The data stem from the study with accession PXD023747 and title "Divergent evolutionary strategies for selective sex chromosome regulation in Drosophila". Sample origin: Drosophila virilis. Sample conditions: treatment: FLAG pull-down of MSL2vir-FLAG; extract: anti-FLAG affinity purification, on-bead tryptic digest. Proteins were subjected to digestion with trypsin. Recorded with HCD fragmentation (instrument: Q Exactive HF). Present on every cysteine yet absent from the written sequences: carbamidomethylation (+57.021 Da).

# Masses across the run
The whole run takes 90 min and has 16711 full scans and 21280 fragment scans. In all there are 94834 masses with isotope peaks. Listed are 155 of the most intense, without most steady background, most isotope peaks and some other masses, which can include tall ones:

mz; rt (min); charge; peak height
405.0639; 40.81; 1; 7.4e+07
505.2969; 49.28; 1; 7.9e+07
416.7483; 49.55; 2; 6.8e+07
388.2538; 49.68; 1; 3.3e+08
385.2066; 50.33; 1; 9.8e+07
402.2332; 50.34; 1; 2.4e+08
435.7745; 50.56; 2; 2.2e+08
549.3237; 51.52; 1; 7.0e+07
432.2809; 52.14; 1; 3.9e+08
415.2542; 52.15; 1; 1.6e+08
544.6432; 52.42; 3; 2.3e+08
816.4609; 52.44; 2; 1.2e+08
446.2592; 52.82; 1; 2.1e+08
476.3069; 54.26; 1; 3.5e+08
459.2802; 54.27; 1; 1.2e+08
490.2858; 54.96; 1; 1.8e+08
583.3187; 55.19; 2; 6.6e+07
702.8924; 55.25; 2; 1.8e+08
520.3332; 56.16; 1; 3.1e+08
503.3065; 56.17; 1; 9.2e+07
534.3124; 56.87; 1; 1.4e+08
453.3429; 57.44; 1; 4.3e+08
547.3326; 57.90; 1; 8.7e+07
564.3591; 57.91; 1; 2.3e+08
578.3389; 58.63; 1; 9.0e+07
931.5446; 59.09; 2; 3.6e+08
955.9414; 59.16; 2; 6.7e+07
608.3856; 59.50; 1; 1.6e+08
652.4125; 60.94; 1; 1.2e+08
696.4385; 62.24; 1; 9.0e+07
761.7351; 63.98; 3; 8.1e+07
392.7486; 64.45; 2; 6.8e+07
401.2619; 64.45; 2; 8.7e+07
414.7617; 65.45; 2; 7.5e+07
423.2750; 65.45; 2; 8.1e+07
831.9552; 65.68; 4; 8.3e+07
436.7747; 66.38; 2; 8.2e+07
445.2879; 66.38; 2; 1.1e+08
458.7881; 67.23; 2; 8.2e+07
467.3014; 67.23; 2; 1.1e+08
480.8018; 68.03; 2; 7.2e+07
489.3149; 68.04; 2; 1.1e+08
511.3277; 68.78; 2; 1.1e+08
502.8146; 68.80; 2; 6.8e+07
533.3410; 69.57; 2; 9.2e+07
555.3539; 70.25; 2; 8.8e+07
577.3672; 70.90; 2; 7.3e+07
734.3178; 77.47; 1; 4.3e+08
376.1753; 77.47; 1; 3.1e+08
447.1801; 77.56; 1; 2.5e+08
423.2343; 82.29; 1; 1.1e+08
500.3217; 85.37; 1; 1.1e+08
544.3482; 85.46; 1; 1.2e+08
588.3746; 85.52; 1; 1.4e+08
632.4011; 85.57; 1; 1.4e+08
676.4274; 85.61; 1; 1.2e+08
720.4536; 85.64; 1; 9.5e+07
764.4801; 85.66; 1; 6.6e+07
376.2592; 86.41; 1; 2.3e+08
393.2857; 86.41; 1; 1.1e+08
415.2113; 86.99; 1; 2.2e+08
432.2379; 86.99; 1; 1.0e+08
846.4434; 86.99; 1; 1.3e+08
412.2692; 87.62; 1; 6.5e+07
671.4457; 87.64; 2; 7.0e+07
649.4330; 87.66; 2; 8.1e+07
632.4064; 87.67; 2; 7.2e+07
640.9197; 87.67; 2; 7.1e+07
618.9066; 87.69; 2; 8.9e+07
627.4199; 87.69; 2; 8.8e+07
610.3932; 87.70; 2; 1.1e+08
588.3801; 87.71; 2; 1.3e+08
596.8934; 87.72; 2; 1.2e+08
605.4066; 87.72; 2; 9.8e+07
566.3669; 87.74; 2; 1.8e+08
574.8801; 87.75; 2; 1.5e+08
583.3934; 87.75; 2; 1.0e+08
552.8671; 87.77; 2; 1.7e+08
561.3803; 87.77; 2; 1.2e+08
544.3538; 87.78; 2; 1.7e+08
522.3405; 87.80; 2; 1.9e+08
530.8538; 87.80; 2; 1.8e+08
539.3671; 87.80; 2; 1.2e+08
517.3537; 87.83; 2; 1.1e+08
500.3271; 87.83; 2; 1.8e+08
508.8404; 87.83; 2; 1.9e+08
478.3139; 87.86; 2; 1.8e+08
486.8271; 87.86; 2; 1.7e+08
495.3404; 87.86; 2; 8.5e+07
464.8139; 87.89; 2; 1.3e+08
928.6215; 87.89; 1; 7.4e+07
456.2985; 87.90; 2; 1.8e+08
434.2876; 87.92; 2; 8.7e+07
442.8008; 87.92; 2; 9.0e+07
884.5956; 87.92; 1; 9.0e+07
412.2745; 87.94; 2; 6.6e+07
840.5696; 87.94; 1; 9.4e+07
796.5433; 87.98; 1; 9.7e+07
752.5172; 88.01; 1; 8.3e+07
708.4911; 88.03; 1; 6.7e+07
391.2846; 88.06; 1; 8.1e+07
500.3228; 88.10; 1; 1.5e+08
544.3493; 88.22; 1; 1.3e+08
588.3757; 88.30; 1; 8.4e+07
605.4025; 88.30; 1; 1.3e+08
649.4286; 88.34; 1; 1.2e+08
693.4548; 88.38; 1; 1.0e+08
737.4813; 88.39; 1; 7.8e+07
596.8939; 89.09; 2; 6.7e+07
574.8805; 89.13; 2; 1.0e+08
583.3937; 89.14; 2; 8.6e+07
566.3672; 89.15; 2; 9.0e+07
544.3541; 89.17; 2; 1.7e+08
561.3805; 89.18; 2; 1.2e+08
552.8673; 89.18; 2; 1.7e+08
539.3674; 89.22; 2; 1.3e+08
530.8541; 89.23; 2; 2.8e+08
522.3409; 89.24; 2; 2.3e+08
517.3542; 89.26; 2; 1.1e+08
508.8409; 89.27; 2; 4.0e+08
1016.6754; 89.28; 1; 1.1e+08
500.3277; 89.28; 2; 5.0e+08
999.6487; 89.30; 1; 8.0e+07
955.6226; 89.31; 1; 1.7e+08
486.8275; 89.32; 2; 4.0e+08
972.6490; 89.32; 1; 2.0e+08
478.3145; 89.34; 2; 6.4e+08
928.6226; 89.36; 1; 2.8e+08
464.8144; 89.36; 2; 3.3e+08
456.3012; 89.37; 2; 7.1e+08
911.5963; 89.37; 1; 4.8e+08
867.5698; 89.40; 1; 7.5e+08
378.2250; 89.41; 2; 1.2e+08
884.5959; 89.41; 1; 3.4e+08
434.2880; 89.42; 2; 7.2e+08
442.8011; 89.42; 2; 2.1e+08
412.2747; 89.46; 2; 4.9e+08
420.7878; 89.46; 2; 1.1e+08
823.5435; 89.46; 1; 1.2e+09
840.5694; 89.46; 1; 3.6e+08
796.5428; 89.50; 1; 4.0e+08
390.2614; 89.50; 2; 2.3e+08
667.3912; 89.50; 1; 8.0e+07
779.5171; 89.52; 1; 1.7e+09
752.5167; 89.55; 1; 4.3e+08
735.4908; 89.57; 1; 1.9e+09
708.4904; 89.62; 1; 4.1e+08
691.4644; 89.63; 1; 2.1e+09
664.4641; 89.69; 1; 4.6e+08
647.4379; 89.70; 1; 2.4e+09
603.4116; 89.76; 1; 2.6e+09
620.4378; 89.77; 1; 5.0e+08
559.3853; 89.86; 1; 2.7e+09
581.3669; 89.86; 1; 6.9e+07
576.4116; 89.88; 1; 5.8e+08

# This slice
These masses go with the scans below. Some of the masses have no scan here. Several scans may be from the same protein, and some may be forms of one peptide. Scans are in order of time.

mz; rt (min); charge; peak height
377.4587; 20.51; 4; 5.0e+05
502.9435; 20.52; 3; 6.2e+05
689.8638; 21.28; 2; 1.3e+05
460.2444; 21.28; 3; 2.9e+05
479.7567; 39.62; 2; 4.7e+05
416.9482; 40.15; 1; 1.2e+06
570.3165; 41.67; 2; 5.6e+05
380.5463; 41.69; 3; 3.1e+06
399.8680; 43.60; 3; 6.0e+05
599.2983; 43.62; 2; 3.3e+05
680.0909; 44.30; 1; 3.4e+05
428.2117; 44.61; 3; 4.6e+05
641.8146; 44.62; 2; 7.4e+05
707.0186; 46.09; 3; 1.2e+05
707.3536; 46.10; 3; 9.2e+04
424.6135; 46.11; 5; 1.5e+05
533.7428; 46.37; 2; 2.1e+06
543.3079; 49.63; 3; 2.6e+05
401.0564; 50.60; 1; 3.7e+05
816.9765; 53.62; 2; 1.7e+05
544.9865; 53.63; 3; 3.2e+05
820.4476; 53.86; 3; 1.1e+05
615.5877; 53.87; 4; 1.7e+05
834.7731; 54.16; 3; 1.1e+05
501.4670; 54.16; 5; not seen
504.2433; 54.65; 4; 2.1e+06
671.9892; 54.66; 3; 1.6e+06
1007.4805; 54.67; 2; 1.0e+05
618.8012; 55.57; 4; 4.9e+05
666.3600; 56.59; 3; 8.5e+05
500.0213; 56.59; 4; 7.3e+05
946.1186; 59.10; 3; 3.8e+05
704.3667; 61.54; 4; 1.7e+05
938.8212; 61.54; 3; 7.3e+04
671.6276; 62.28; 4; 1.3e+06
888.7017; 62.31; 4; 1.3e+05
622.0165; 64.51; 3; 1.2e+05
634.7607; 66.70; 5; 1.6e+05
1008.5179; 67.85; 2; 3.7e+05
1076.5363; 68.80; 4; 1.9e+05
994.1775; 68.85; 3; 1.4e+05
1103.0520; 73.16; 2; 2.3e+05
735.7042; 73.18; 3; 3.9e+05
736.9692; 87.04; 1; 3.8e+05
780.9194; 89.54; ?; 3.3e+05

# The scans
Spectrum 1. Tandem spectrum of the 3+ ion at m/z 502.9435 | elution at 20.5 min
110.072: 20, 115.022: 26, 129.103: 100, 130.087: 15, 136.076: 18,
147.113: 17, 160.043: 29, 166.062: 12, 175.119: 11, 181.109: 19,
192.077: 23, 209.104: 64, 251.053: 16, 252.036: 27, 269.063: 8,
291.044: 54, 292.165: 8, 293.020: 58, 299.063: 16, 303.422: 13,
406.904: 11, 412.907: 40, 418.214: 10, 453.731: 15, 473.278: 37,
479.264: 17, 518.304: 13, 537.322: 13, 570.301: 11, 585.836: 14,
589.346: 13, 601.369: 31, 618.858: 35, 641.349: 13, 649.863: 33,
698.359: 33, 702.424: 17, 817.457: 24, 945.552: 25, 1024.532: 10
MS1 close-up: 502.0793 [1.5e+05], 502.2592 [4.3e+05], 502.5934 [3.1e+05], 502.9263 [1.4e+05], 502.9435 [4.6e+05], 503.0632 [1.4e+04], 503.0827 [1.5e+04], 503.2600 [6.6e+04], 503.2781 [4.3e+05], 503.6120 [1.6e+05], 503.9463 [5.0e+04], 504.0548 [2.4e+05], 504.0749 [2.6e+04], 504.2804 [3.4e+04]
Ion assignments: 129.103 y1-H2O | 209.104 b2 | 649.863 y11^2 | 601.369 y5 | 110.072 imm H | 181.109 a2 | 147.113 y1 | 479.264 y12^3 | 130.087 y1-NH3 | 453.731 b8^2 | 585.836 y10^2 | 641.349 y11-NH3^2
Call: AHQAIRNDPTQKK 0.90
Source protein: Large ribosomal subunit protein uL18 (Dvir\GJ15046, A0A0Q9WH39)

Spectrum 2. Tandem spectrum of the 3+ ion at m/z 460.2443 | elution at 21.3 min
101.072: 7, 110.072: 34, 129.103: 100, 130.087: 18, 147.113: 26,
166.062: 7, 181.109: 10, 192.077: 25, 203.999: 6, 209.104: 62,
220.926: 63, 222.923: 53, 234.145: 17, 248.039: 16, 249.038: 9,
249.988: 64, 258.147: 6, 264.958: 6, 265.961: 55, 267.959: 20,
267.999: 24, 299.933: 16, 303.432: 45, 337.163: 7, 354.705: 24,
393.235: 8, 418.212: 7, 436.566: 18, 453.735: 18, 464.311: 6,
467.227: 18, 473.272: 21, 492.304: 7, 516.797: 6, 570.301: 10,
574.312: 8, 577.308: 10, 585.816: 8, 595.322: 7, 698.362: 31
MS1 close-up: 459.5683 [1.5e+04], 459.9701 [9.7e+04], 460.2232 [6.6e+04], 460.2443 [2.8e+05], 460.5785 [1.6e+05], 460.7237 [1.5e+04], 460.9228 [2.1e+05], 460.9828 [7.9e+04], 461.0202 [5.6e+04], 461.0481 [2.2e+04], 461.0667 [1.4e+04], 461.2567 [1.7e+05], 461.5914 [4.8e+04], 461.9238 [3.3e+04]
Compared with scan 1, the neutral mass is about 128.10 Da lighter. Shared peaks include scan 1's b2, b8^2 and y1. Shifted by that mass, divided by the ion's charge: scan 1's y5 to 473.272 (y4 here), y11^2 to 585.816 (y10^2 here), y12^3 to 436.566 (y11^3 here).
Ion assignments: 129.103 y1-H2O | 209.104 b2 | 110.072 imm H | 147.113 y1 | 473.272 y4 | 453.735 b8^2 | 436.566 y11^3 | 130.087 y1-NH3 | 181.109 a2 | 577.308 y10-NH3^2 | 585.816 y10^2 | 101.072 imm Q | 337.163 b3 | 258.147 y2-NH3
Call: AHQAIRNDPTQK 0.90
Source protein: Large ribosomal subunit protein uL18 (Dvir\GJ15046, A0A0Q9WH39)

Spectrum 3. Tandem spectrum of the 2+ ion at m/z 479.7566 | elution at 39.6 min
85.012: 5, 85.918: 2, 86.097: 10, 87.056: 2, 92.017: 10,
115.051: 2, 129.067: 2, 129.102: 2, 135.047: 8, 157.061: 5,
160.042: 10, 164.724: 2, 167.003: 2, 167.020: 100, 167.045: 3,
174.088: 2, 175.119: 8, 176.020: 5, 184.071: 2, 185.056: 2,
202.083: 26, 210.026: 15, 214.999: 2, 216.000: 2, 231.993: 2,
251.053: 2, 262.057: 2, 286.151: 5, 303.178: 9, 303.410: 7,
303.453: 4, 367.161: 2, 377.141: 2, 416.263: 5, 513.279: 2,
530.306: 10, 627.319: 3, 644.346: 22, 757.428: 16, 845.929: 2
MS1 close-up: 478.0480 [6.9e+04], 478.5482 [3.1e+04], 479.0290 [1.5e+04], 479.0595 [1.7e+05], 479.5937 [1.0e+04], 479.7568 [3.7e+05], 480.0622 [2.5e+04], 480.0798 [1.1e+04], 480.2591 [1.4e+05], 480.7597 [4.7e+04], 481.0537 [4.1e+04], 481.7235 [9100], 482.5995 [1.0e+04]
Ion assignments: 202.083 b2 | 644.346 y5 | 757.428 y6 | 86.097 imm L/I | 530.306 y4 | 303.178 y2 | 175.119 y1 | 286.151 y2-NH3 | 416.263 y3 | 627.319 y5-NH3 | 513.279 y4-NH3 | 185.056 b2-NH3 | 87.056 imm N | 184.071 b2-H2O | 174.088 a2
Call: SNLNNIQR 0.99
Source protein: CBF1-interacting co-repressor CIR N-terminal domain-containing protein (Dvir\GJ17378, B4LUU1)

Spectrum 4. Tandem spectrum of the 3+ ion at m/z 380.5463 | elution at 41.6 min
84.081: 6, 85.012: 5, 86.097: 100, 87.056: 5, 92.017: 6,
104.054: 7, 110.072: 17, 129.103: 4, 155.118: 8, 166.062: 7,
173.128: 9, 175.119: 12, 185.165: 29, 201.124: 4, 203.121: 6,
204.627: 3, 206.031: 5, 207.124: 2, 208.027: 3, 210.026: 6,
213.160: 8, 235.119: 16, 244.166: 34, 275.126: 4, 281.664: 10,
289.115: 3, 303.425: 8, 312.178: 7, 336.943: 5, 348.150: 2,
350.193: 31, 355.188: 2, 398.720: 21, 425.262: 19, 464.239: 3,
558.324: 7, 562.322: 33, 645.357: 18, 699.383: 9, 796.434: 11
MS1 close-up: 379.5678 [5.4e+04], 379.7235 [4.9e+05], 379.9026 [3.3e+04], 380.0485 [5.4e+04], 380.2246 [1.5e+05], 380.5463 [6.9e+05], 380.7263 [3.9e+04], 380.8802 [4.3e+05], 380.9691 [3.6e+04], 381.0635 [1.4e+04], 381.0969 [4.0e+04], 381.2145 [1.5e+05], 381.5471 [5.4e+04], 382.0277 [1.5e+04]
Ion assignments: 86.097 imm L/I | 562.322 y4 | 350.193 y5^2 | 185.165 a2 | 398.720 y6^2 | 425.262 y3 | 110.072 imm H | 235.119 internal-PH | 175.119 y1 | 796.434 y6 | 281.664 y4^2 | 699.383 y5 | 213.160 b2 | 312.178 y2 | 104.054 imm M | 275.126 internal-HH | 464.239 y7^2 | 207.124 internal-PH-CO
Call: LVMPHHLHR 0.99
Source protein: SHSP domain-containing protein (Dvir\GJ13835, B4LGS9)

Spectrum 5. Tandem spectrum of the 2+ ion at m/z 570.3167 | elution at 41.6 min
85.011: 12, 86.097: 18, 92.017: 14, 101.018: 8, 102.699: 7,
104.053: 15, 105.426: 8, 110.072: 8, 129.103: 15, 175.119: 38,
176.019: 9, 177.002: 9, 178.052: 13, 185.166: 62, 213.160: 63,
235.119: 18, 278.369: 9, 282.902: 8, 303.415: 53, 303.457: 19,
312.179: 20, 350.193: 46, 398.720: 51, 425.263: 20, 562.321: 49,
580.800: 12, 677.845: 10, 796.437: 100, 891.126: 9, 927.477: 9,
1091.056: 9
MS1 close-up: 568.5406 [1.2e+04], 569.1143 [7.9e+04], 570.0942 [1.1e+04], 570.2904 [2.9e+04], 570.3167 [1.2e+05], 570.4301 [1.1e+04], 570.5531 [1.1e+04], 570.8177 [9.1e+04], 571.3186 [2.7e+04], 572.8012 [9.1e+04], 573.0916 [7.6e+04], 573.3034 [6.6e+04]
Same neutral mass as scan 4, at another charge and at about the same time. Recurring here: scan 4's b2, y1, y2, y3, y4, y5^2, y6 and y6^2.
Ion assignments: 796.437 y6 | 213.160 b2 | 185.166 a2 | 398.720 y6^2 | 562.321 y4 | 350.193 y5^2 | 175.119 y1 | 312.179 y2 | 425.263 y3 | 86.097 imm L/I | 235.119 internal-PH | 104.053 imm M | 927.477 y7 | 110.072 imm H
Call: LVMPHHLHR 0.99
Source protein: SHSP domain-containing protein (Dvir\GJ13835, B4LGS9)

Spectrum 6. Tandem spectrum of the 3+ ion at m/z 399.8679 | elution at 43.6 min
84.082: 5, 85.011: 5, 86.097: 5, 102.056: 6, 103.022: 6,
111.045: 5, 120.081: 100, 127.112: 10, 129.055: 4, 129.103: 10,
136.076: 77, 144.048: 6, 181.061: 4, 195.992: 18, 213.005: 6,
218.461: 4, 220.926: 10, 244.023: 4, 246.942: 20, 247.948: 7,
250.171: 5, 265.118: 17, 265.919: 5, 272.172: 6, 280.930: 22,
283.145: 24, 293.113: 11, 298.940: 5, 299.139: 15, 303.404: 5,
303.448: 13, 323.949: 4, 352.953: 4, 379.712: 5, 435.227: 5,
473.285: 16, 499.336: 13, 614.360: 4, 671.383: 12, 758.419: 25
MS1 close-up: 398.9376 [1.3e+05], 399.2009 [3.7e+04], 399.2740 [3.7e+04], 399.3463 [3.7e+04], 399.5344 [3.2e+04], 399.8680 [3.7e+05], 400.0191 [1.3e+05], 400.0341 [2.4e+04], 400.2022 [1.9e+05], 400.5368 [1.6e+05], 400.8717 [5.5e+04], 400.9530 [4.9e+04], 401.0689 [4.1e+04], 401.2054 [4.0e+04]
Ion assignments: 120.081 imm F | 136.076 imm Y | 758.419 y7 | 283.145 a2 | 265.118 internal-YE-CO | 499.336 y4 | 671.383 y6 | 293.113 internal-YE | 129.103 y1-H2O | 102.056 imm E | 84.082 imm K-NH3 | 435.227 y8-H2O^2 | 250.171 y4^2 | 379.712 y7^2 | 614.360 y5
Call: FYESGDVPRK 0.90
Source protein: Nucleolar protein 56 (Dvir\GJ22835, B4LXU2)

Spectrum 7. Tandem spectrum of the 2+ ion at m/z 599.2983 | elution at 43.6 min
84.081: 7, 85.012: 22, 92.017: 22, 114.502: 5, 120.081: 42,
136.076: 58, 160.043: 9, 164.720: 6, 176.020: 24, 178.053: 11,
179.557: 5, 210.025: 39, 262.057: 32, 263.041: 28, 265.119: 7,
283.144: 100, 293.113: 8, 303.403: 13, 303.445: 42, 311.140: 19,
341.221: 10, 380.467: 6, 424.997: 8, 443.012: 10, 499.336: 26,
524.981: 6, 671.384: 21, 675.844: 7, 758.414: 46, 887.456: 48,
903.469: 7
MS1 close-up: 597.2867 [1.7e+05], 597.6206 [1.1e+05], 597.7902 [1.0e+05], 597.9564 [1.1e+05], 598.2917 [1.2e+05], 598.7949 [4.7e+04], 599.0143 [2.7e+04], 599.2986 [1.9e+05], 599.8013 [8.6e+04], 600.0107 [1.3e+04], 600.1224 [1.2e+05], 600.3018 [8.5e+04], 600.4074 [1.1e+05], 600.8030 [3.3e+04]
Same neutral mass as scan 6, in a different charge state and at about the same time. Shared peaks include scan 6's y4, y6 and y7.
Ion assignments: 283.144 a2 | 136.076 imm Y | 887.456 y8 | 758.414 y7 | 120.081 imm F | 499.336 y4 | 671.384 y6 | 311.140 b2 | 293.113 internal-YE | 265.119 internal-YE-CO | 84.081 imm K-NH3
Call: FYESGDVPRK 0.90
Source protein: Nucleolar protein 56 (Dvir\GJ22835, B4LXU2)

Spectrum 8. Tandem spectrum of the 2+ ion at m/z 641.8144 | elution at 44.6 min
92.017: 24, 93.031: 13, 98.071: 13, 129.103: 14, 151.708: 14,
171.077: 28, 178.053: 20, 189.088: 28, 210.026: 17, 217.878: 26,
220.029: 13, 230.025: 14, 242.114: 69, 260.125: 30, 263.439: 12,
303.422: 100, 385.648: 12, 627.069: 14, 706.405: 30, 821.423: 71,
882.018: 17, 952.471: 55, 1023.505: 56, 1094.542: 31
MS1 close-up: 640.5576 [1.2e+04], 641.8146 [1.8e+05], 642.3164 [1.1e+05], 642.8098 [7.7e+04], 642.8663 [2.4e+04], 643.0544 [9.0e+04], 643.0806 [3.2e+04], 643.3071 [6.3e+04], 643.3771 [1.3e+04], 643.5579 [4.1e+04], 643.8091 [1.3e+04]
Ion assignments: 821.423 y7 | 242.114 b3-H2O | 1023.505 y9 | 952.471 y8 | 1094.542 y10 | 706.405 y6 | 260.125 b3 | 171.077 b2-H2O | 189.088 b2 | 129.103 y1-H2O
Call: TSAAMDANFARK 0.90
Source protein: CBF1-interacting co-repressor CIR N-terminal domain-containing protein (Dvir\GJ17378, B4LUU1)

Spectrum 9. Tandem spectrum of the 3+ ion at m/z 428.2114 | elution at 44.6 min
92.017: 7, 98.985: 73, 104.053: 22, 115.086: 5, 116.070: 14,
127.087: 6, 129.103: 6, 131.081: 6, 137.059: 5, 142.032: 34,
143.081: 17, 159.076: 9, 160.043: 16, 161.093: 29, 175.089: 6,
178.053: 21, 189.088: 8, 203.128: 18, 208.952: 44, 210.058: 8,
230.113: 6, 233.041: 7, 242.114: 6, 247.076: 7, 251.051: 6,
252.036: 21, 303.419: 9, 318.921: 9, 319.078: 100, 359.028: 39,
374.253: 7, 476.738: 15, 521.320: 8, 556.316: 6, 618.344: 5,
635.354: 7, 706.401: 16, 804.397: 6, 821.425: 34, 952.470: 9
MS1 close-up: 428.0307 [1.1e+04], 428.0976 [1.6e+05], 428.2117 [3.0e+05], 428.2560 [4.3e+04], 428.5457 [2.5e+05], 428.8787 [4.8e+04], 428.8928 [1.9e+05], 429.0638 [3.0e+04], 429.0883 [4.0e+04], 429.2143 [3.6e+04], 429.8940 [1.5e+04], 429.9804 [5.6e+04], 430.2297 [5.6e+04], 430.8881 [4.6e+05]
The same neutral mass as scan 8, in a different charge state and at about the same time. The peaks in common include that scan's b2, y6, y7 and y8.
Ion assignments: 821.425 y7 | 161.093 a2 | 104.053 imm M | 706.401 y6 | 476.738 y8^2 | 952.470 y8 | 521.320 y4 | 189.088 b2 | 635.354 y5 | 374.253 y3 | 230.113 internal-SAA | 129.103 y1-H2O | 242.114 b3-H2O | 804.397 y7-NH3 | 618.344 y5-NH3
Call: TSAAMDANFARK 0.99
Source protein: CBF1-interacting co-repressor CIR N-terminal domain-containing protein (Dvir\GJ17378, B4LUU1)

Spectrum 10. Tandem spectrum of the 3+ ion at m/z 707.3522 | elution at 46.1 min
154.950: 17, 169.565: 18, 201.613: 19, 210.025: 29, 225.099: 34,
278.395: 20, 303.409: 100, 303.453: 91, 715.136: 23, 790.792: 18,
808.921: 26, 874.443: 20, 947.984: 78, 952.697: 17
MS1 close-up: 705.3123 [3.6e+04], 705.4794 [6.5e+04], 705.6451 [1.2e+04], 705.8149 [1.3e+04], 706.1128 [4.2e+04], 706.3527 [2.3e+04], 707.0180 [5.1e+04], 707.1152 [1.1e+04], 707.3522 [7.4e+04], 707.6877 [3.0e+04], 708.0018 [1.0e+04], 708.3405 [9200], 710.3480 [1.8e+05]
Ion assignments: 947.984 y15^2 | 225.099 b2 | 808.921 y13^2 | 874.443 y14^2
Call: SHFMPYERNHHQLVPAR at M+1 0.60
Source protein: SHSP domain-containing protein (Dvir\GJ13835, B4LGS9), if the peptide is right

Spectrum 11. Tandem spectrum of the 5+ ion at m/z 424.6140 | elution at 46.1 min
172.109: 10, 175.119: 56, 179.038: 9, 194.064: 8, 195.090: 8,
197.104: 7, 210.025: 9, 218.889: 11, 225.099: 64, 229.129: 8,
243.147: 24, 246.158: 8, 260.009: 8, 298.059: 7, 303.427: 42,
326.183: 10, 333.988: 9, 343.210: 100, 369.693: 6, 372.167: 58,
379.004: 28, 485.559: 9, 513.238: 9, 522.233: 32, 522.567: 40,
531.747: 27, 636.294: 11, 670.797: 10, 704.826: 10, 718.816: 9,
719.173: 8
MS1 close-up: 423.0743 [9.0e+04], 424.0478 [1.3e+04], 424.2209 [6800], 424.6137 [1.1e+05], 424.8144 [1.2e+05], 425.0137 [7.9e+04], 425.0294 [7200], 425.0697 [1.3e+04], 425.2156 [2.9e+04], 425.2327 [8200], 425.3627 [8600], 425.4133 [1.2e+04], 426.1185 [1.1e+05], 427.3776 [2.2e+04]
Ion assignments: 343.210 y3 | 225.099 b2 | 372.167 b3 | 175.119 y1 | 522.567 b12^3 isotope | 522.233 b12^3 | 172.109 y3^2 | 326.183 y3-NH3 | 718.816 b11^2 | 229.129 y2-NH3 | 246.158 y2 | 197.104 a2
Call: SHFMPYERNHHQLVPAR 0.90
Source protein: SHSP domain-containing protein (Dvir\GJ13835, B4LGS9)

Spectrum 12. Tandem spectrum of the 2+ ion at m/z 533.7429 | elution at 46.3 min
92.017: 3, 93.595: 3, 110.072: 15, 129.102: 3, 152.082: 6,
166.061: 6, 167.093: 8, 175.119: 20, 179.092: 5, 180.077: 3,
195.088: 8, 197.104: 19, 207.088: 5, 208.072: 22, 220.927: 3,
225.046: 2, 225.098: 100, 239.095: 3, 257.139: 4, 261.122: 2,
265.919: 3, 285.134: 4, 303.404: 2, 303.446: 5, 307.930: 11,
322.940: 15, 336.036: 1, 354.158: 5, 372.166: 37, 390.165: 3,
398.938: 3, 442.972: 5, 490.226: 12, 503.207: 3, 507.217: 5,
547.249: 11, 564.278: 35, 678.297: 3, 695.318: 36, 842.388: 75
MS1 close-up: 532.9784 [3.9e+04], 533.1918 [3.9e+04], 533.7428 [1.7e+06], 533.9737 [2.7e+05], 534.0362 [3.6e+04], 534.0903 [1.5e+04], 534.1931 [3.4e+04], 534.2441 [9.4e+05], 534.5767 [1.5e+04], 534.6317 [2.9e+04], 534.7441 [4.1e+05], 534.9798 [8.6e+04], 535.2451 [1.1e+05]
Against scan 11, the neutral mass is about 1052.56 Da lighter. Shared peaks include scan 11's b2, b3 and y1.
Ion assignments: 225.098 b2 | 842.388 y6 | 372.166 b3 | 695.318 y5 | 564.278 y4 | 175.119 y1 | 197.104 a2 | 110.072 imm H | 490.226 y7^2 | 547.249 y4-NH3 | 354.158 b3-H2O | 207.088 b2-H2O | 285.134 internal-HF | 257.139 internal-HF-CO | 390.165 internal-PYE | 678.297 y5-NH3 | 503.207 b4 | 261.122 internal-PY
Call: SHFMPYER 0.99
Source protein: SHSP domain-containing protein (Dvir\GJ13835, B4LGS9)

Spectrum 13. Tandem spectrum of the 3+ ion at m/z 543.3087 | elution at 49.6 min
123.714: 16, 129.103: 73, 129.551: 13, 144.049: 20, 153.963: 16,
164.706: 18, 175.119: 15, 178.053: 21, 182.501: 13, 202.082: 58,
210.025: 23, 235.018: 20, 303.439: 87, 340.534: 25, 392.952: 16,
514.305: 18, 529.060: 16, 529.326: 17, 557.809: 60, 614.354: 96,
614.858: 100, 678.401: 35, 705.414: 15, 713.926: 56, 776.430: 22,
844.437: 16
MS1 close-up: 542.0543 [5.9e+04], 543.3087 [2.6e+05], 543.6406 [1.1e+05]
Ion assignments: 614.858 y10^2 isotope | 614.354 y10^2 | 557.809 y9^2 | 202.082 b2 | 713.926 y12^2 | 678.401 y11^2 | 514.305 b5 | 529.326 y4 | 175.119 y1 | 705.414 y12-NH3^2
Call: SNAKINNLMLPTRR 0.90
Source protein: Uncharacterized protein, isoform A (Dvir\GJ16208, B4MDB1)

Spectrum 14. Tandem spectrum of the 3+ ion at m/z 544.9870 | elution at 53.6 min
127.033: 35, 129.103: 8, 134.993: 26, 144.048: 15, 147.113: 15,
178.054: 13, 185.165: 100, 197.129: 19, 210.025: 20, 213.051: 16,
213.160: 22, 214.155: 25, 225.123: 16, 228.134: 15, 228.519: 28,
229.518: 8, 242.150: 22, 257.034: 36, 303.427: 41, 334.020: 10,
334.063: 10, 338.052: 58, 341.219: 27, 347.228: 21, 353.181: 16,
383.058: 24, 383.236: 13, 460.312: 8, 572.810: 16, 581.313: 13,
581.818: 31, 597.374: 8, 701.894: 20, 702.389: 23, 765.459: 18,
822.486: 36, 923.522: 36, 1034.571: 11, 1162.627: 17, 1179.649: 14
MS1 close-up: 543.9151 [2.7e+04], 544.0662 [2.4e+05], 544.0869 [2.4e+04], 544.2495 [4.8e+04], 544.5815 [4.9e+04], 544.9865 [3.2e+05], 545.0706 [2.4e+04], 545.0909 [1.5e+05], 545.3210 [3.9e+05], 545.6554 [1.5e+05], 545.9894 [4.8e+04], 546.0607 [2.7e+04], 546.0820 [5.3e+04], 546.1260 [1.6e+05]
Ion assignments: 185.165 a2 | 923.522 y9 | 822.486 y8 | 581.818 y11-NH3^2 | 341.219 b3 | 214.155 internal-QI-CO | 702.389 y13-NH3^2 | 213.160 b2 | 242.150 internal-QI | 347.228 y3 | 701.894 y13-H2O^2 | 765.459 y7 | 1162.627 y11-NH3 | 228.134 internal-VQ | 147.113 y1 | 1179.649 y11 | 383.236 y7^2 | 1034.571 y10-NH3 | 597.374 y5 | 129.103 y1-H2O | 460.312 y4
Call: IVQIQQTGPAHLSIK 0.99
Source protein: SHSP domain-containing protein (Dvir\GJ13835, B4LGS9)

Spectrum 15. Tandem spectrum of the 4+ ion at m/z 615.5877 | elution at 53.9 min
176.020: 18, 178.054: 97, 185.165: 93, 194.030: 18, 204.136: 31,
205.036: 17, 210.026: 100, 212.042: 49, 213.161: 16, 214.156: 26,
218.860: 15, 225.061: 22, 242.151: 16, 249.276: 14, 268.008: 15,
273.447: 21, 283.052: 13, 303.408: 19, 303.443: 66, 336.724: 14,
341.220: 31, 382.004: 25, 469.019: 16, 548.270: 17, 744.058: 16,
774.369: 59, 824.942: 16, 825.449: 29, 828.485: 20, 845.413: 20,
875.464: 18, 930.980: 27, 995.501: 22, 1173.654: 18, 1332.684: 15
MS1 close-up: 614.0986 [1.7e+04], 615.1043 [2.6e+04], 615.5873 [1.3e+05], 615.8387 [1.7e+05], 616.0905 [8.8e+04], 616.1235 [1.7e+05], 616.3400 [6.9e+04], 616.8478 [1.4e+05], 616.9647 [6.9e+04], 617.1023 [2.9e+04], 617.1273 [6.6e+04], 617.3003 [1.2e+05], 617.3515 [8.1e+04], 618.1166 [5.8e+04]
Ion assignments: 185.165 a2 | 774.369 y8 | 204.136 y2 | 341.220 b3 | 825.449 y17^2 isotope | 930.980 y19-NH3^2 | 845.413 y9 | 1173.654 b11 | 875.464 y18^2 | 548.270 y6 | 824.942 y17^2 | 213.161 b2
Call: IVQIQQTGPAHLSIKAPEGATDGK 0.90
Source protein: SHSP domain-containing protein (Dvir\GJ13835, B4LGS9)

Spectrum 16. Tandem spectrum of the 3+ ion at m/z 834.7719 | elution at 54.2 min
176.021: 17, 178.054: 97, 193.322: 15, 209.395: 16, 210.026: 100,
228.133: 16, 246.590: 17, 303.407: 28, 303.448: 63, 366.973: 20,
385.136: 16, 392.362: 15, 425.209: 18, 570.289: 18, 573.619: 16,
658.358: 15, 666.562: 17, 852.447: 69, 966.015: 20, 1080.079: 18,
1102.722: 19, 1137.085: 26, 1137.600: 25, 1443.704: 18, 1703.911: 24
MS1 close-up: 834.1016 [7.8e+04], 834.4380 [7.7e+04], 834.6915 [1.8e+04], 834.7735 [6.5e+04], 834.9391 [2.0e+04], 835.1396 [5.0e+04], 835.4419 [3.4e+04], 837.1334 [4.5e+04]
Ion assignments: 852.447 y15^2 | 1137.085 y21^2 | 1703.911 y15 | 966.015 y17^2 | 570.289 b7 | 228.133 b3
Call: GAVDGGLNIPHSVKRFPGYSAETK at M+2 0.60
Source protein: Large ribosomal subunit protein uL18 (Dvir\GJ15046, A0A0Q9WH39), if the peptide is right

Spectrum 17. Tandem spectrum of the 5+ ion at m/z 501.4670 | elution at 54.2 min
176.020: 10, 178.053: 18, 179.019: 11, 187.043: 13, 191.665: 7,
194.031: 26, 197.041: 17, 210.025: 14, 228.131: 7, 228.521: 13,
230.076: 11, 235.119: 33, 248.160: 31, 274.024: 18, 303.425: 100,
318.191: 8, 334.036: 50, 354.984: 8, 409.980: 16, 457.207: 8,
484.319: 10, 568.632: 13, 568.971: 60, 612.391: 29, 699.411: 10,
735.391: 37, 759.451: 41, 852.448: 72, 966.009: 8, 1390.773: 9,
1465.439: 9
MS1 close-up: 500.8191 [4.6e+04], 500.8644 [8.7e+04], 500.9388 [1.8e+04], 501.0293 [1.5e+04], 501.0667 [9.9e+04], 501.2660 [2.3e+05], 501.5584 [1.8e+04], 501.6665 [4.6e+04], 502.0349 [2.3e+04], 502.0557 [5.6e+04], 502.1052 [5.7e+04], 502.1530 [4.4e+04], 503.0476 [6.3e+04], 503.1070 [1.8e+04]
Ion assignments: 852.448 y15^2 | 568.971 y15^3 isotope | 735.391 y13^2 | 248.160 y2 | 568.632 y15^3 | 230.076 internal-DGG | 966.009 y17^2 | 457.207 b6 | 228.131 b3
Call: GAVDGGLNIPHSVKRFPGYSAETK at M+3 0.90
Source protein: Large ribosomal subunit protein uL18 (Dvir\GJ15046, A0A0Q9WH39)

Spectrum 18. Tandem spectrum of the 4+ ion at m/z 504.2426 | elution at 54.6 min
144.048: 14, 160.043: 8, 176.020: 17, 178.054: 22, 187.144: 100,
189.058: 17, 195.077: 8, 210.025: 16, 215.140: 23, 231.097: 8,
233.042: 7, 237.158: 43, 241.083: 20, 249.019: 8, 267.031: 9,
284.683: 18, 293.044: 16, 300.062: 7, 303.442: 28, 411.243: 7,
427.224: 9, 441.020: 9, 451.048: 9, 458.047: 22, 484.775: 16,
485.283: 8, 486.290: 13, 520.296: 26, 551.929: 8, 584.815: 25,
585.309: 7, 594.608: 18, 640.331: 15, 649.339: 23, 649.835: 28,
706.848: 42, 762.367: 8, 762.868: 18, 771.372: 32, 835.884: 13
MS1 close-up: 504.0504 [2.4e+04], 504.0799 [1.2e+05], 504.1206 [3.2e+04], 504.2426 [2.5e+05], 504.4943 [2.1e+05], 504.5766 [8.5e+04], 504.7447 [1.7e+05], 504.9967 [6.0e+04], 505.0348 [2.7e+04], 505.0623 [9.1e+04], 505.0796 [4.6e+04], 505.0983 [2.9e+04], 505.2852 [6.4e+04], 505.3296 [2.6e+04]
Ion assignments: 187.144 a2 | 706.848 y11^2 | 771.372 y12^2 | 649.835 y10^2 isotope | 520.296 y8^2 | 584.815 y9^2 | 215.140 b2 | 649.339 y10^2 | 762.868 y12-NH3^2 | 484.775 y7^2 | 640.331 y10-H2O^2 | 835.884 y13^2 | 762.367 y12-H2O^2 | 411.243 y6^2
Call: TLEEEDEEAFKRQFSR 0.99
Source protein: Large ribosomal subunit protein uL18 (Dvir\GJ15046, A0A0Q9WH39)

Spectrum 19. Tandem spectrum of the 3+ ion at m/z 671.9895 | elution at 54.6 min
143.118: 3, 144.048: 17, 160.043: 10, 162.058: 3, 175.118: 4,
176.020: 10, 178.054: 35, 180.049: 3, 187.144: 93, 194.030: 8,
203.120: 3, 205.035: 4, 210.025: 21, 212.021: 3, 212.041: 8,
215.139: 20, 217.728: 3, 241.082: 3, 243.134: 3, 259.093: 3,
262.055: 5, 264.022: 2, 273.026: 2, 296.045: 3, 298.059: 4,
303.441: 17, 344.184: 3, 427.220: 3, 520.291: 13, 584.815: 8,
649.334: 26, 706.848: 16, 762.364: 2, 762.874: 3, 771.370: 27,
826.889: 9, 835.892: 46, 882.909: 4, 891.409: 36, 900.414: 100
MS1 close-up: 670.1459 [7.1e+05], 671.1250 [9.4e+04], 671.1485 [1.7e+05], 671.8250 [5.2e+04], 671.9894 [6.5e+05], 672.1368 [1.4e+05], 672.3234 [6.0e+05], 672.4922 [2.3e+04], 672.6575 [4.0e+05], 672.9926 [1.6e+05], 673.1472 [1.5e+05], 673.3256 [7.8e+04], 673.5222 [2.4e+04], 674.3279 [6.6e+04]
Same neutral mass as scan 18, in a different charge state and at about the same time. The peaks in common include that scan's b2, y8^2, y9^2, y10^2, y11^2, y12^2 and y13^2.
Ion assignments: 900.414 y14^2 | 187.144 a2 | 835.892 y13^2 | 891.409 y14-H2O^2 | 771.370 y12^2 | 649.334 y10^2 | 215.139 b2 | 706.848 y11^2 | 520.291 y8^2 | 826.889 y13-H2O^2 | 584.815 y9^2 | 175.118 y1 | 259.093 internal-EE | 344.184 b3 | 243.134 internal-LE | 241.082 internal-EE-H2O | 762.364 y12-H2O^2
Call: TLEEEDEEAFKRQFSR 0.99
Source protein: Large ribosomal subunit protein uL18 (Dvir\GJ15046, A0A0Q9WH39)

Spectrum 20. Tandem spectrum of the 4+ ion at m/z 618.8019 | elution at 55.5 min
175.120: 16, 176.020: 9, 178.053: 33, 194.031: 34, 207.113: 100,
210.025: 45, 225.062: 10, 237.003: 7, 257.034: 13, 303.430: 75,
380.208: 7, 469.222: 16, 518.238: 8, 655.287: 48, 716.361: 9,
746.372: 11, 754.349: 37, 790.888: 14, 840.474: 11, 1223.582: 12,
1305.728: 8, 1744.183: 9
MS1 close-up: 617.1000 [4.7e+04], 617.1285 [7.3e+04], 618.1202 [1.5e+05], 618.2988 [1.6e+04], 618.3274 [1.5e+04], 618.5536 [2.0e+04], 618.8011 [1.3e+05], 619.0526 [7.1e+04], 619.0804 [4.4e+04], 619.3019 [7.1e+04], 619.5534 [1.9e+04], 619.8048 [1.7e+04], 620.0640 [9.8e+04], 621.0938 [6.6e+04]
Ion assignments: 207.113 a2 | 655.287 y5 | 754.349 y6 | 175.120 y1 | 469.222 y3 | 790.888 b14^2 | 1223.582 y10 | 746.372 y19^3
Call: SFNADVHRAHIFGQHVADYMR at M+1 0.90
Source protein: Large ribosomal subunit protein uL18 (Dvir\GJ15046, A0A0Q9WH39)

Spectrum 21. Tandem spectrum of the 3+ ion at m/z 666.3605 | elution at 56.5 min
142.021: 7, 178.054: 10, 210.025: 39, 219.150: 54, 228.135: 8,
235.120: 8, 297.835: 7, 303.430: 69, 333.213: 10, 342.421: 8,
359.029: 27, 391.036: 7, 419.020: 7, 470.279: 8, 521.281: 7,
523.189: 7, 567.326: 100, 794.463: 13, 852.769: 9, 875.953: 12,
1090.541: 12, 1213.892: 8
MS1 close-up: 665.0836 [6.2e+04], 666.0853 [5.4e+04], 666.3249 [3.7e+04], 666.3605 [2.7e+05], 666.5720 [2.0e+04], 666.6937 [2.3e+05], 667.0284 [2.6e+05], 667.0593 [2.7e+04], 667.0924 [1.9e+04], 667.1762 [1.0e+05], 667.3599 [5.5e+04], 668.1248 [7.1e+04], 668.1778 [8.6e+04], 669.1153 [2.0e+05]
Ion assignments: 567.326 y5 | 219.150 a2 | 794.463 y7 | 1090.541 b12 | 875.953 y18^2 | 333.213 y3 | 228.135 internal-LN | 235.120 internal-PH | 470.279 y4
Call: VFGAMKGAVDGGLNIPHSVK 0.90
Source protein: Large ribosomal subunit protein uL18 (Dvir\GJ15046, A0A0Q9WH39)

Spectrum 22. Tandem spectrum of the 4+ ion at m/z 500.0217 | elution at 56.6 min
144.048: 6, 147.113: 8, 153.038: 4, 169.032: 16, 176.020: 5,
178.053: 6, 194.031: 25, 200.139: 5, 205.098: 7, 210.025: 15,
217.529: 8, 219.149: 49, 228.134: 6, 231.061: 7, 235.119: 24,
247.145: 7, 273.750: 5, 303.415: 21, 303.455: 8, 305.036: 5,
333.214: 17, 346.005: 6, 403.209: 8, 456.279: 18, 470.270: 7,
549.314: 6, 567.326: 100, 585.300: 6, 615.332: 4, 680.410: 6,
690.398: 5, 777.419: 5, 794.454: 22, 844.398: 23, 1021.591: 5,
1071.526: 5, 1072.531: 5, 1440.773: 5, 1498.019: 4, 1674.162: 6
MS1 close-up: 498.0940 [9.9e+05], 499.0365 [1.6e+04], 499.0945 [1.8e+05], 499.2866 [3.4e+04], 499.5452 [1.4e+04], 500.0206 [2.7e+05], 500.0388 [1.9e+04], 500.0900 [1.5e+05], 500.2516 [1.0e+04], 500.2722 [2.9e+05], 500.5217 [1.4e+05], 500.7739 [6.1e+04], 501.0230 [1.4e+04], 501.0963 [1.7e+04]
The same neutral mass as scan 21, at another charge and at about the same time. Shared peaks include scan 21's y3, y4, y5 and y7.
Ion assignments: 567.326 y5 | 219.149 a2 | 235.119 internal-PH | 794.454 y7 | 333.214 y3 | 147.113 y1 | 205.098 internal-FG | 247.145 b2 | 470.270 y4 | 549.314 y5-H2O | 680.410 y6 | 228.134 internal-LN | 1072.531 b12-H2O | 200.139 internal-LN-CO | 777.419 y7-NH3
Call: VFGAMKGAVDGGLNIPHSVK 0.90
Source protein: Large ribosomal subunit protein uL18 (Dvir\GJ15046, A0A0Q9WH39)

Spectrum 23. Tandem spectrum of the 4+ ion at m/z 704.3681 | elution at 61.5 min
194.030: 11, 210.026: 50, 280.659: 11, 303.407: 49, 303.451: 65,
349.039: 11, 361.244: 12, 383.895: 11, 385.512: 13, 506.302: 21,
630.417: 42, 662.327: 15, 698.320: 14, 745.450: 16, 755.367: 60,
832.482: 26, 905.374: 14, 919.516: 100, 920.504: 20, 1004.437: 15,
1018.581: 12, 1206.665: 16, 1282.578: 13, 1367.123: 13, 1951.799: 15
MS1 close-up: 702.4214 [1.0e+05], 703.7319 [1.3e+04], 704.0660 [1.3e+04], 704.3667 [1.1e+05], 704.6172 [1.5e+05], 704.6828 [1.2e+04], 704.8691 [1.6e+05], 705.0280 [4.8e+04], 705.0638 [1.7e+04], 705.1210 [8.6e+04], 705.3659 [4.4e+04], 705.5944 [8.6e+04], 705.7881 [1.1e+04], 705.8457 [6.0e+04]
Ion assignments: 919.516 y9 | 755.367 b13^2 | 630.417 y6 | 832.482 y8 | 506.302 b4 | 1206.665 y12 | 745.450 y7 | 1018.581 y10 | 361.244 y3
Call: KYTLPKDYDGNDVVSTVSSDGVLTLK 0.90
Source protein: SHSP domain-containing protein (Dvir\GJ13835, B4LGS9)

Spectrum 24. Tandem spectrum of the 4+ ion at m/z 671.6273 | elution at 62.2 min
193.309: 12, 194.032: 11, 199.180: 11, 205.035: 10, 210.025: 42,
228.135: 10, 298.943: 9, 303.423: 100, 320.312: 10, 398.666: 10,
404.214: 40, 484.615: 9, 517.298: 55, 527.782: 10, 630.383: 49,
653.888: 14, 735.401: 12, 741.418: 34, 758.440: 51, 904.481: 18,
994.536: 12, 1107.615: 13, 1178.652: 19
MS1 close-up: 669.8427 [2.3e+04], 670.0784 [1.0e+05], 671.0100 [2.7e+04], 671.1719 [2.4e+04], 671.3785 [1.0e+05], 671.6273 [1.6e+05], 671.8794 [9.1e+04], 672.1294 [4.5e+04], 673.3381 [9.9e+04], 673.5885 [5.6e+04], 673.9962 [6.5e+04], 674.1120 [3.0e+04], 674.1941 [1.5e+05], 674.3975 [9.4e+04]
Ion assignments: 517.298 y5 | 758.440 y7 | 630.383 y6 | 404.214 y4 | 741.418 y7-NH3 | 1178.652 b12 | 904.481 b18-H2O^2 | 1107.615 b11 | 994.536 b10 | 199.180 a2 | 228.135 internal-NL
Call: LISHAGSLTNLAKYPASTVQILGAEK at M+1 0.90
Source protein: Nucleolar protein 56 (Dvir\GJ22835, B4LXU2)

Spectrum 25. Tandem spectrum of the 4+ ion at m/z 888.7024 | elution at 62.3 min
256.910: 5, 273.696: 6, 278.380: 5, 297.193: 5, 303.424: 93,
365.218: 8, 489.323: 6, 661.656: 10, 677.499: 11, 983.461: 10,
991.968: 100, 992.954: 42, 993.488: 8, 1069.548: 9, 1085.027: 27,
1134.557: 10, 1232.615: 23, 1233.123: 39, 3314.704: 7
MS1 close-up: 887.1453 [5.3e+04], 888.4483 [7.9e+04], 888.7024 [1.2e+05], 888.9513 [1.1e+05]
Ion assignments: 991.968 y17^2 | 1233.123 y22^2 isotope | 1085.027 y19^2 | 1232.615 y22^2 | 1134.557 y20^2 | 983.461 y17-NH3^2 | 661.656 y17^3 | 1069.548 b11-H2O | 993.488 y8-H2O
Call: QATATLVDSLSPVVSVPTQDISESNHRDNNVTR at M+1 0.60
Source protein: Uncharacterized protein, isoform A (Dvir\GJ16208, B4MDB1), if the peptide is right

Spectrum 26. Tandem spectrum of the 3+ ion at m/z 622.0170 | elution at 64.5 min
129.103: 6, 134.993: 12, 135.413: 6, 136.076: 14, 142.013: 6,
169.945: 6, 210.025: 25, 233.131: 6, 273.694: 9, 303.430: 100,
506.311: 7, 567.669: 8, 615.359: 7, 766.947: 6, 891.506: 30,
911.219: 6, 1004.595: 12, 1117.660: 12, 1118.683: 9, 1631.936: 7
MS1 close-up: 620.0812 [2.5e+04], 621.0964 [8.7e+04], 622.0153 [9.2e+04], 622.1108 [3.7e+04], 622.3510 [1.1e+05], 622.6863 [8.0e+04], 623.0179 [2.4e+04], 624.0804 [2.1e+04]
Ion assignments: 891.506 y8 | 136.076 imm Y | 1004.595 y9 | 506.311 y4 | 766.947 y14^2 | 233.131 a2
Call: YPASTVQILGAEKALFR 0.90
Source protein: Nucleolar protein 56 (Dvir\GJ22835, B4LXU2)

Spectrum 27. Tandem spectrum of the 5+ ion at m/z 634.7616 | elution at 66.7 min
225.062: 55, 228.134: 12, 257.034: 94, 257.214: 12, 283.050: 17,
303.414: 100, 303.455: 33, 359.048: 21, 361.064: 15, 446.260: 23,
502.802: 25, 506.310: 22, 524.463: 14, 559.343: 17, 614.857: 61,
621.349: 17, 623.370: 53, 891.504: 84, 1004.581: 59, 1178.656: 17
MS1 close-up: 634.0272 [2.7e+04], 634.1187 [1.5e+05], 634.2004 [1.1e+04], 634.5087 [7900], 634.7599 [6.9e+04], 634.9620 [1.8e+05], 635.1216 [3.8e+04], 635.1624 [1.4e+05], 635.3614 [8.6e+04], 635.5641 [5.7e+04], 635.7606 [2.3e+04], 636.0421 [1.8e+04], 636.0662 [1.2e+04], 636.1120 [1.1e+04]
Relative to scan 26, this peptide measures about 1305.74 Da heavier. Shared peaks include that scan's y4, y8 and y9.
Ion assignments: 891.504 y8 | 614.857 y11-NH3^2 | 1004.581 y9 | 623.370 y11^2 | 502.802 y9^2 | 446.260 y8^2 | 506.310 y4 | 1178.656 b12 | 559.343 y10^2 | 228.134 internal-NL
Call: LISHAGSLTNLAKYPASTVQILGAEKALFR 0.60
Source protein: Nucleolar protein 56 (Dvir\GJ22835, B4LXU2), if the peptide is right

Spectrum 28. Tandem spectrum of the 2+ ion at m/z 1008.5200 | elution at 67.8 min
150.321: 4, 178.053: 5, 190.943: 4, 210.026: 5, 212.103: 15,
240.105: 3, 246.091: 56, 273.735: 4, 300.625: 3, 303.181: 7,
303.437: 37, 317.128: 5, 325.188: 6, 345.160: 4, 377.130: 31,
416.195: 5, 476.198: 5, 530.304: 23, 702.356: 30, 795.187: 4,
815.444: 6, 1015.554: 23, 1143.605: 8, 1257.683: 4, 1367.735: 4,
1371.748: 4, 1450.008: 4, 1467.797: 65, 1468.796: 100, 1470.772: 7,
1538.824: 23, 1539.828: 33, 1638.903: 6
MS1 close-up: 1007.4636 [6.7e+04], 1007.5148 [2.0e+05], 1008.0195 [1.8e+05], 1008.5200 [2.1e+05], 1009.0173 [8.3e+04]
Ion assignments: 1468.796 y14 isotope | 1467.797 y14 | 246.091 b2 | 1539.828 y15 isotope | 377.130 b3 | 702.356 y7 | 1538.824 y15 | 1015.554 y10 | 530.304 y5 | 212.103 internal-PN | 1143.605 y11 | 303.181 y3 | 815.444 y8 | 325.188 internal-PNL | 476.198 b4 | 416.195 internal-NMVA | 345.160 internal-NMV
Call: MNMVAPNLQSLIGDQVGAR at M+2 0.98
Source protein: Nucleolar protein 56 (Dvir\GJ22835, B4LXU2)

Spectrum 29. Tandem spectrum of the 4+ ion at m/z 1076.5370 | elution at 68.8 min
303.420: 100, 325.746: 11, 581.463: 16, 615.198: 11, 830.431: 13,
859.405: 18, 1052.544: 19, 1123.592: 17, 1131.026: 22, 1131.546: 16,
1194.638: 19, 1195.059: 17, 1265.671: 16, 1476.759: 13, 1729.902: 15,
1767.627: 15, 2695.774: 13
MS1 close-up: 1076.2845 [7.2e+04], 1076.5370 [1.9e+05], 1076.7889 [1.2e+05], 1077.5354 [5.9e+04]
Ion assignments: 1131.026 b20^2 | 1194.638 y11 | 1052.544 y9 | 1123.592 y10 | 1195.059 b21^2 | 1265.671 y12
Call: IEGDRVVCSAYSHELPNYGIQVGLTNYAAAYCTGLLVAR at M+2 0.60
Source protein: Large ribosomal subunit protein uL18 (Dvir\GJ15046, A0A0Q9WH39), if the peptide is right

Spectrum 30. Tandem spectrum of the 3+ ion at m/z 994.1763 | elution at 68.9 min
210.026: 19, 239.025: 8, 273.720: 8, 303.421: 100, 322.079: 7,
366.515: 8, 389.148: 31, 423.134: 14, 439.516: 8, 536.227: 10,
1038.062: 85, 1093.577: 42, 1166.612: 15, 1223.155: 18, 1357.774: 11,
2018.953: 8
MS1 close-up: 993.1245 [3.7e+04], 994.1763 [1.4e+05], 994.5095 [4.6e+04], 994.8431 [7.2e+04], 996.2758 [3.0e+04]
Ion assignments: 1038.062 y18^2 | 1093.577 y19-NH3^2 | 389.148 b3 | 1223.155 y21^2 | 1166.612 y20^2 | 423.134 internal-DCF | 1357.774 y11
Call: IDCFLEQPTSVFGETLKQQVEDRLK 0.60
Source protein: Nucleolar protein 56 (Dvir\GJ22835, B4LXU2), if the peptide is right

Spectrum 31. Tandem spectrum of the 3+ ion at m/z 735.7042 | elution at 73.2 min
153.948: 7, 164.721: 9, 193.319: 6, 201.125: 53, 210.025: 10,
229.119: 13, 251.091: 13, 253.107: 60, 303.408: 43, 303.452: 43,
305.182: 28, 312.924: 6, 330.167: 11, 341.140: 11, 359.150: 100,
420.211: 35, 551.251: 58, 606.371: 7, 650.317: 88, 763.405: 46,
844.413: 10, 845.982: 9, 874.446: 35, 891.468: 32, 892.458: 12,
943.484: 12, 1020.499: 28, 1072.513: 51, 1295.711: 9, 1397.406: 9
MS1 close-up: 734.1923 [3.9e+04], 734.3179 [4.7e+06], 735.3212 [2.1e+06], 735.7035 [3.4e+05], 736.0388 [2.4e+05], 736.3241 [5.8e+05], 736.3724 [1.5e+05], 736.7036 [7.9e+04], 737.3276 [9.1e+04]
Ion assignments: 650.317 y6 | 551.251 y5 | 201.125 a2 | 1072.513 b9 | 763.405 y7 | 874.446 y15^2 | 420.211 y4 | 891.468 y8 | 1020.499 y9 | 305.182 y3 | 229.119 b2 | 943.484 b8 | 330.167 b3
Call: DLTQDKLEELEQIVMDSAK 0.99
Source protein: Nucleolar protein 56 (Dvir\GJ22835, B4LXU2)

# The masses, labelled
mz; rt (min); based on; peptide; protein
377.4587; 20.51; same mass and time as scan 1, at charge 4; AHQAIRNDPTQKK; Large ribosomal subunit protein uL18 (A0A0Q9WH39)
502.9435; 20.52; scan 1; AHQAIRNDPTQKK; Large ribosomal subunit protein uL18 (A0A0Q9WH39)
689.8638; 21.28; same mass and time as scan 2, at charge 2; AHQAIRNDPTQK; Large ribosomal subunit protein uL18 (A0A0Q9WH39)
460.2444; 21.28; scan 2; AHQAIRNDPTQK; Large ribosomal subunit protein uL18 (A0A0Q9WH39)
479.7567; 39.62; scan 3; SNLNNIQR; CBF1-interacting co-repressor CIR N-terminal domain-containing protein (B4LUU1)
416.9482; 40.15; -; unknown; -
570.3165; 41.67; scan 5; LVMPHHLHR; SHSP domain-containing protein (B4LGS9)
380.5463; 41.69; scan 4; LVMPHHLHR; SHSP domain-containing protein (B4LGS9)
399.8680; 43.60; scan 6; FYESGDVPRK; Nucleolar protein 56 (B4LXU2)
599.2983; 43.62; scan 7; FYESGDVPRK; Nucleolar protein 56 (B4LXU2)
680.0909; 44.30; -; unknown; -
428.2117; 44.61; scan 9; TSAAMDANFARK; CBF1-interacting co-repressor CIR N-terminal domain-containing protein (B4LUU1)
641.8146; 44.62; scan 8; TSAAMDANFARK; CBF1-interacting co-repressor CIR N-terminal domain-containing protein (B4LUU1)
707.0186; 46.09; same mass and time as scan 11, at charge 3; SHFMPYERNHHQLVPAR; SHSP domain-containing protein (B4LGS9)
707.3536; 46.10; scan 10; SHFMPYERNHHQLVPAR at M+1 (uncertain); SHSP domain-containing protein (B4LGS9), if the peptide is right
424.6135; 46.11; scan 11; SHFMPYERNHHQLVPAR; SHSP domain-containing protein (B4LGS9)
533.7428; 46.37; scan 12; SHFMPYER; SHSP domain-containing protein (B4LGS9)
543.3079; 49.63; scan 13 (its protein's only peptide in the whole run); SNAKINNLMLPTRR; Uncharacterized protein, isoform A (B4MDB1) (rests on one peptide)
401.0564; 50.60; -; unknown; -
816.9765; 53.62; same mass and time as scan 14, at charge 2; IVQIQQTGPAHLSIK; SHSP domain-containing protein (B4LGS9)
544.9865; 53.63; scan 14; IVQIQQTGPAHLSIK; SHSP domain-containing protein (B4LGS9)
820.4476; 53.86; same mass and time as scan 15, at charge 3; IVQIQQTGPAHLSIKAPEGATDGK; SHSP domain-containing protein (B4LGS9)
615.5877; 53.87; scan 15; IVQIQQTGPAHLSIKAPEGATDGK; SHSP domain-containing protein (B4LGS9)
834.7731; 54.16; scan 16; GAVDGGLNIPHSVKRFPGYSAETK at M+2 (uncertain); Large ribosomal subunit protein uL18 (A0A0Q9WH39), if the peptide is right
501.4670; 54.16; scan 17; GAVDGGLNIPHSVKRFPGYSAETK at M+3; Large ribosomal subunit protein uL18 (A0A0Q9WH39)
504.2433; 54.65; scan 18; TLEEEDEEAFKRQFSR; Large ribosomal subunit protein uL18 (A0A0Q9WH39)
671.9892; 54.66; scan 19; TLEEEDEEAFKRQFSR; Large ribosomal subunit protein uL18 (A0A0Q9WH39)
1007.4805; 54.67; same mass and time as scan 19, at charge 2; TLEEEDEEAFKRQFSR; Large ribosomal subunit protein uL18 (A0A0Q9WH39)
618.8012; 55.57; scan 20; SFNADVHRAHIFGQHVADYMR at M+1; Large ribosomal subunit protein uL18 (A0A0Q9WH39)
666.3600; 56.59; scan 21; VFGAMKGAVDGGLNIPHSVK; Large ribosomal subunit protein uL18 (A0A0Q9WH39)
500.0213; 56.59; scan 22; VFGAMKGAVDGGLNIPHSVK; Large ribosomal subunit protein uL18 (A0A0Q9WH39)
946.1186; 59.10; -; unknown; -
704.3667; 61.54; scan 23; KYTLPKDYDGNDVVSTVSSDGVLTLK; SHSP domain-containing protein (B4LGS9)
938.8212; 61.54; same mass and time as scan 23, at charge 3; KYTLPKDYDGNDVVSTVSSDGVLTLK; SHSP domain-containing protein (B4LGS9)
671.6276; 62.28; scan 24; LISHAGSLTNLAKYPASTVQILGAEK at M+1; Nucleolar protein 56 (B4LXU2)
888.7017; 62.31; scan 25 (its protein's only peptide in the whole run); QATATLVDSLSPVVSVPTQDISESNHRDNNVTR at M+1 (uncertain); Uncharacterized protein, isoform A (B4MDB1), if the peptide is right (rests on one peptide)
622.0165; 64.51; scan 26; YPASTVQILGAEKALFR; Nucleolar protein 56 (B4LXU2)
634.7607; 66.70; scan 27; LISHAGSLTNLAKYPASTVQILGAEKALFR (uncertain); Nucleolar protein 56 (B4LXU2), if the peptide is right
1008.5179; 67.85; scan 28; MNMVAPNLQSLIGDQVGAR at M+2; Nucleolar protein 56 (B4LXU2)
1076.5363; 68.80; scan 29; IEGDRVVCSAYSHELPNYGIQVGLTNYAAAYCTGLLVAR at M+2 (uncertain); Large ribosomal subunit protein uL18 (A0A0Q9WH39), if the peptide is right
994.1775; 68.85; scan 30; IDCFLEQPTSVFGETLKQQVEDRLK (uncertain); Nucleolar protein 56 (B4LXU2), if the peptide is right
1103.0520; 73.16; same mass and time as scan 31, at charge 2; DLTQDKLEELEQIVMDSAK; Nucleolar protein 56 (B4LXU2)
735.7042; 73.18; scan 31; DLTQDKLEELEQIVMDSAK; Nucleolar protein 56 (B4LXU2)
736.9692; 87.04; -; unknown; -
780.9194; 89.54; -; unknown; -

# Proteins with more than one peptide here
- Scans 1, 2, 17, 18, 19, 20, 21 and 22: 6 peptides of Large ribosomal subunit protein uL18 (Dvir\GJ15046, A0A0Q9WH39). These scans cover residues 159-225 and 243-255 of its 299 residues. Scans 16 and 29 may belong here too.
- Scans 3, 8 and 9: 2 peptides of CBF1-interacting co-repressor CIR N-terminal domain-containing protein (Dvir\GJ17378, B4LUU1). These scans cover residues 482-501 of its 501 residues.
- Scans 4, 5, 11, 12, 14, 15 and 23: 6 peptides of SHSP domain-containing protein (Dvir\GJ13835, B4LGS9). These scans cover residues 43-51, 54-70, 135-160 and 175-198 of its 211 residues. Scan 10 may belong here too.
- Scans 6, 7, 24, 26, 28 and 31: 5 peptides of Nucleolar protein 56 (Dvir\GJ22835, B4LXU2). These scans cover residues 223-241, 290-338 and 408-417 of its 498 residues. Scans 27 and 30 may belong here too.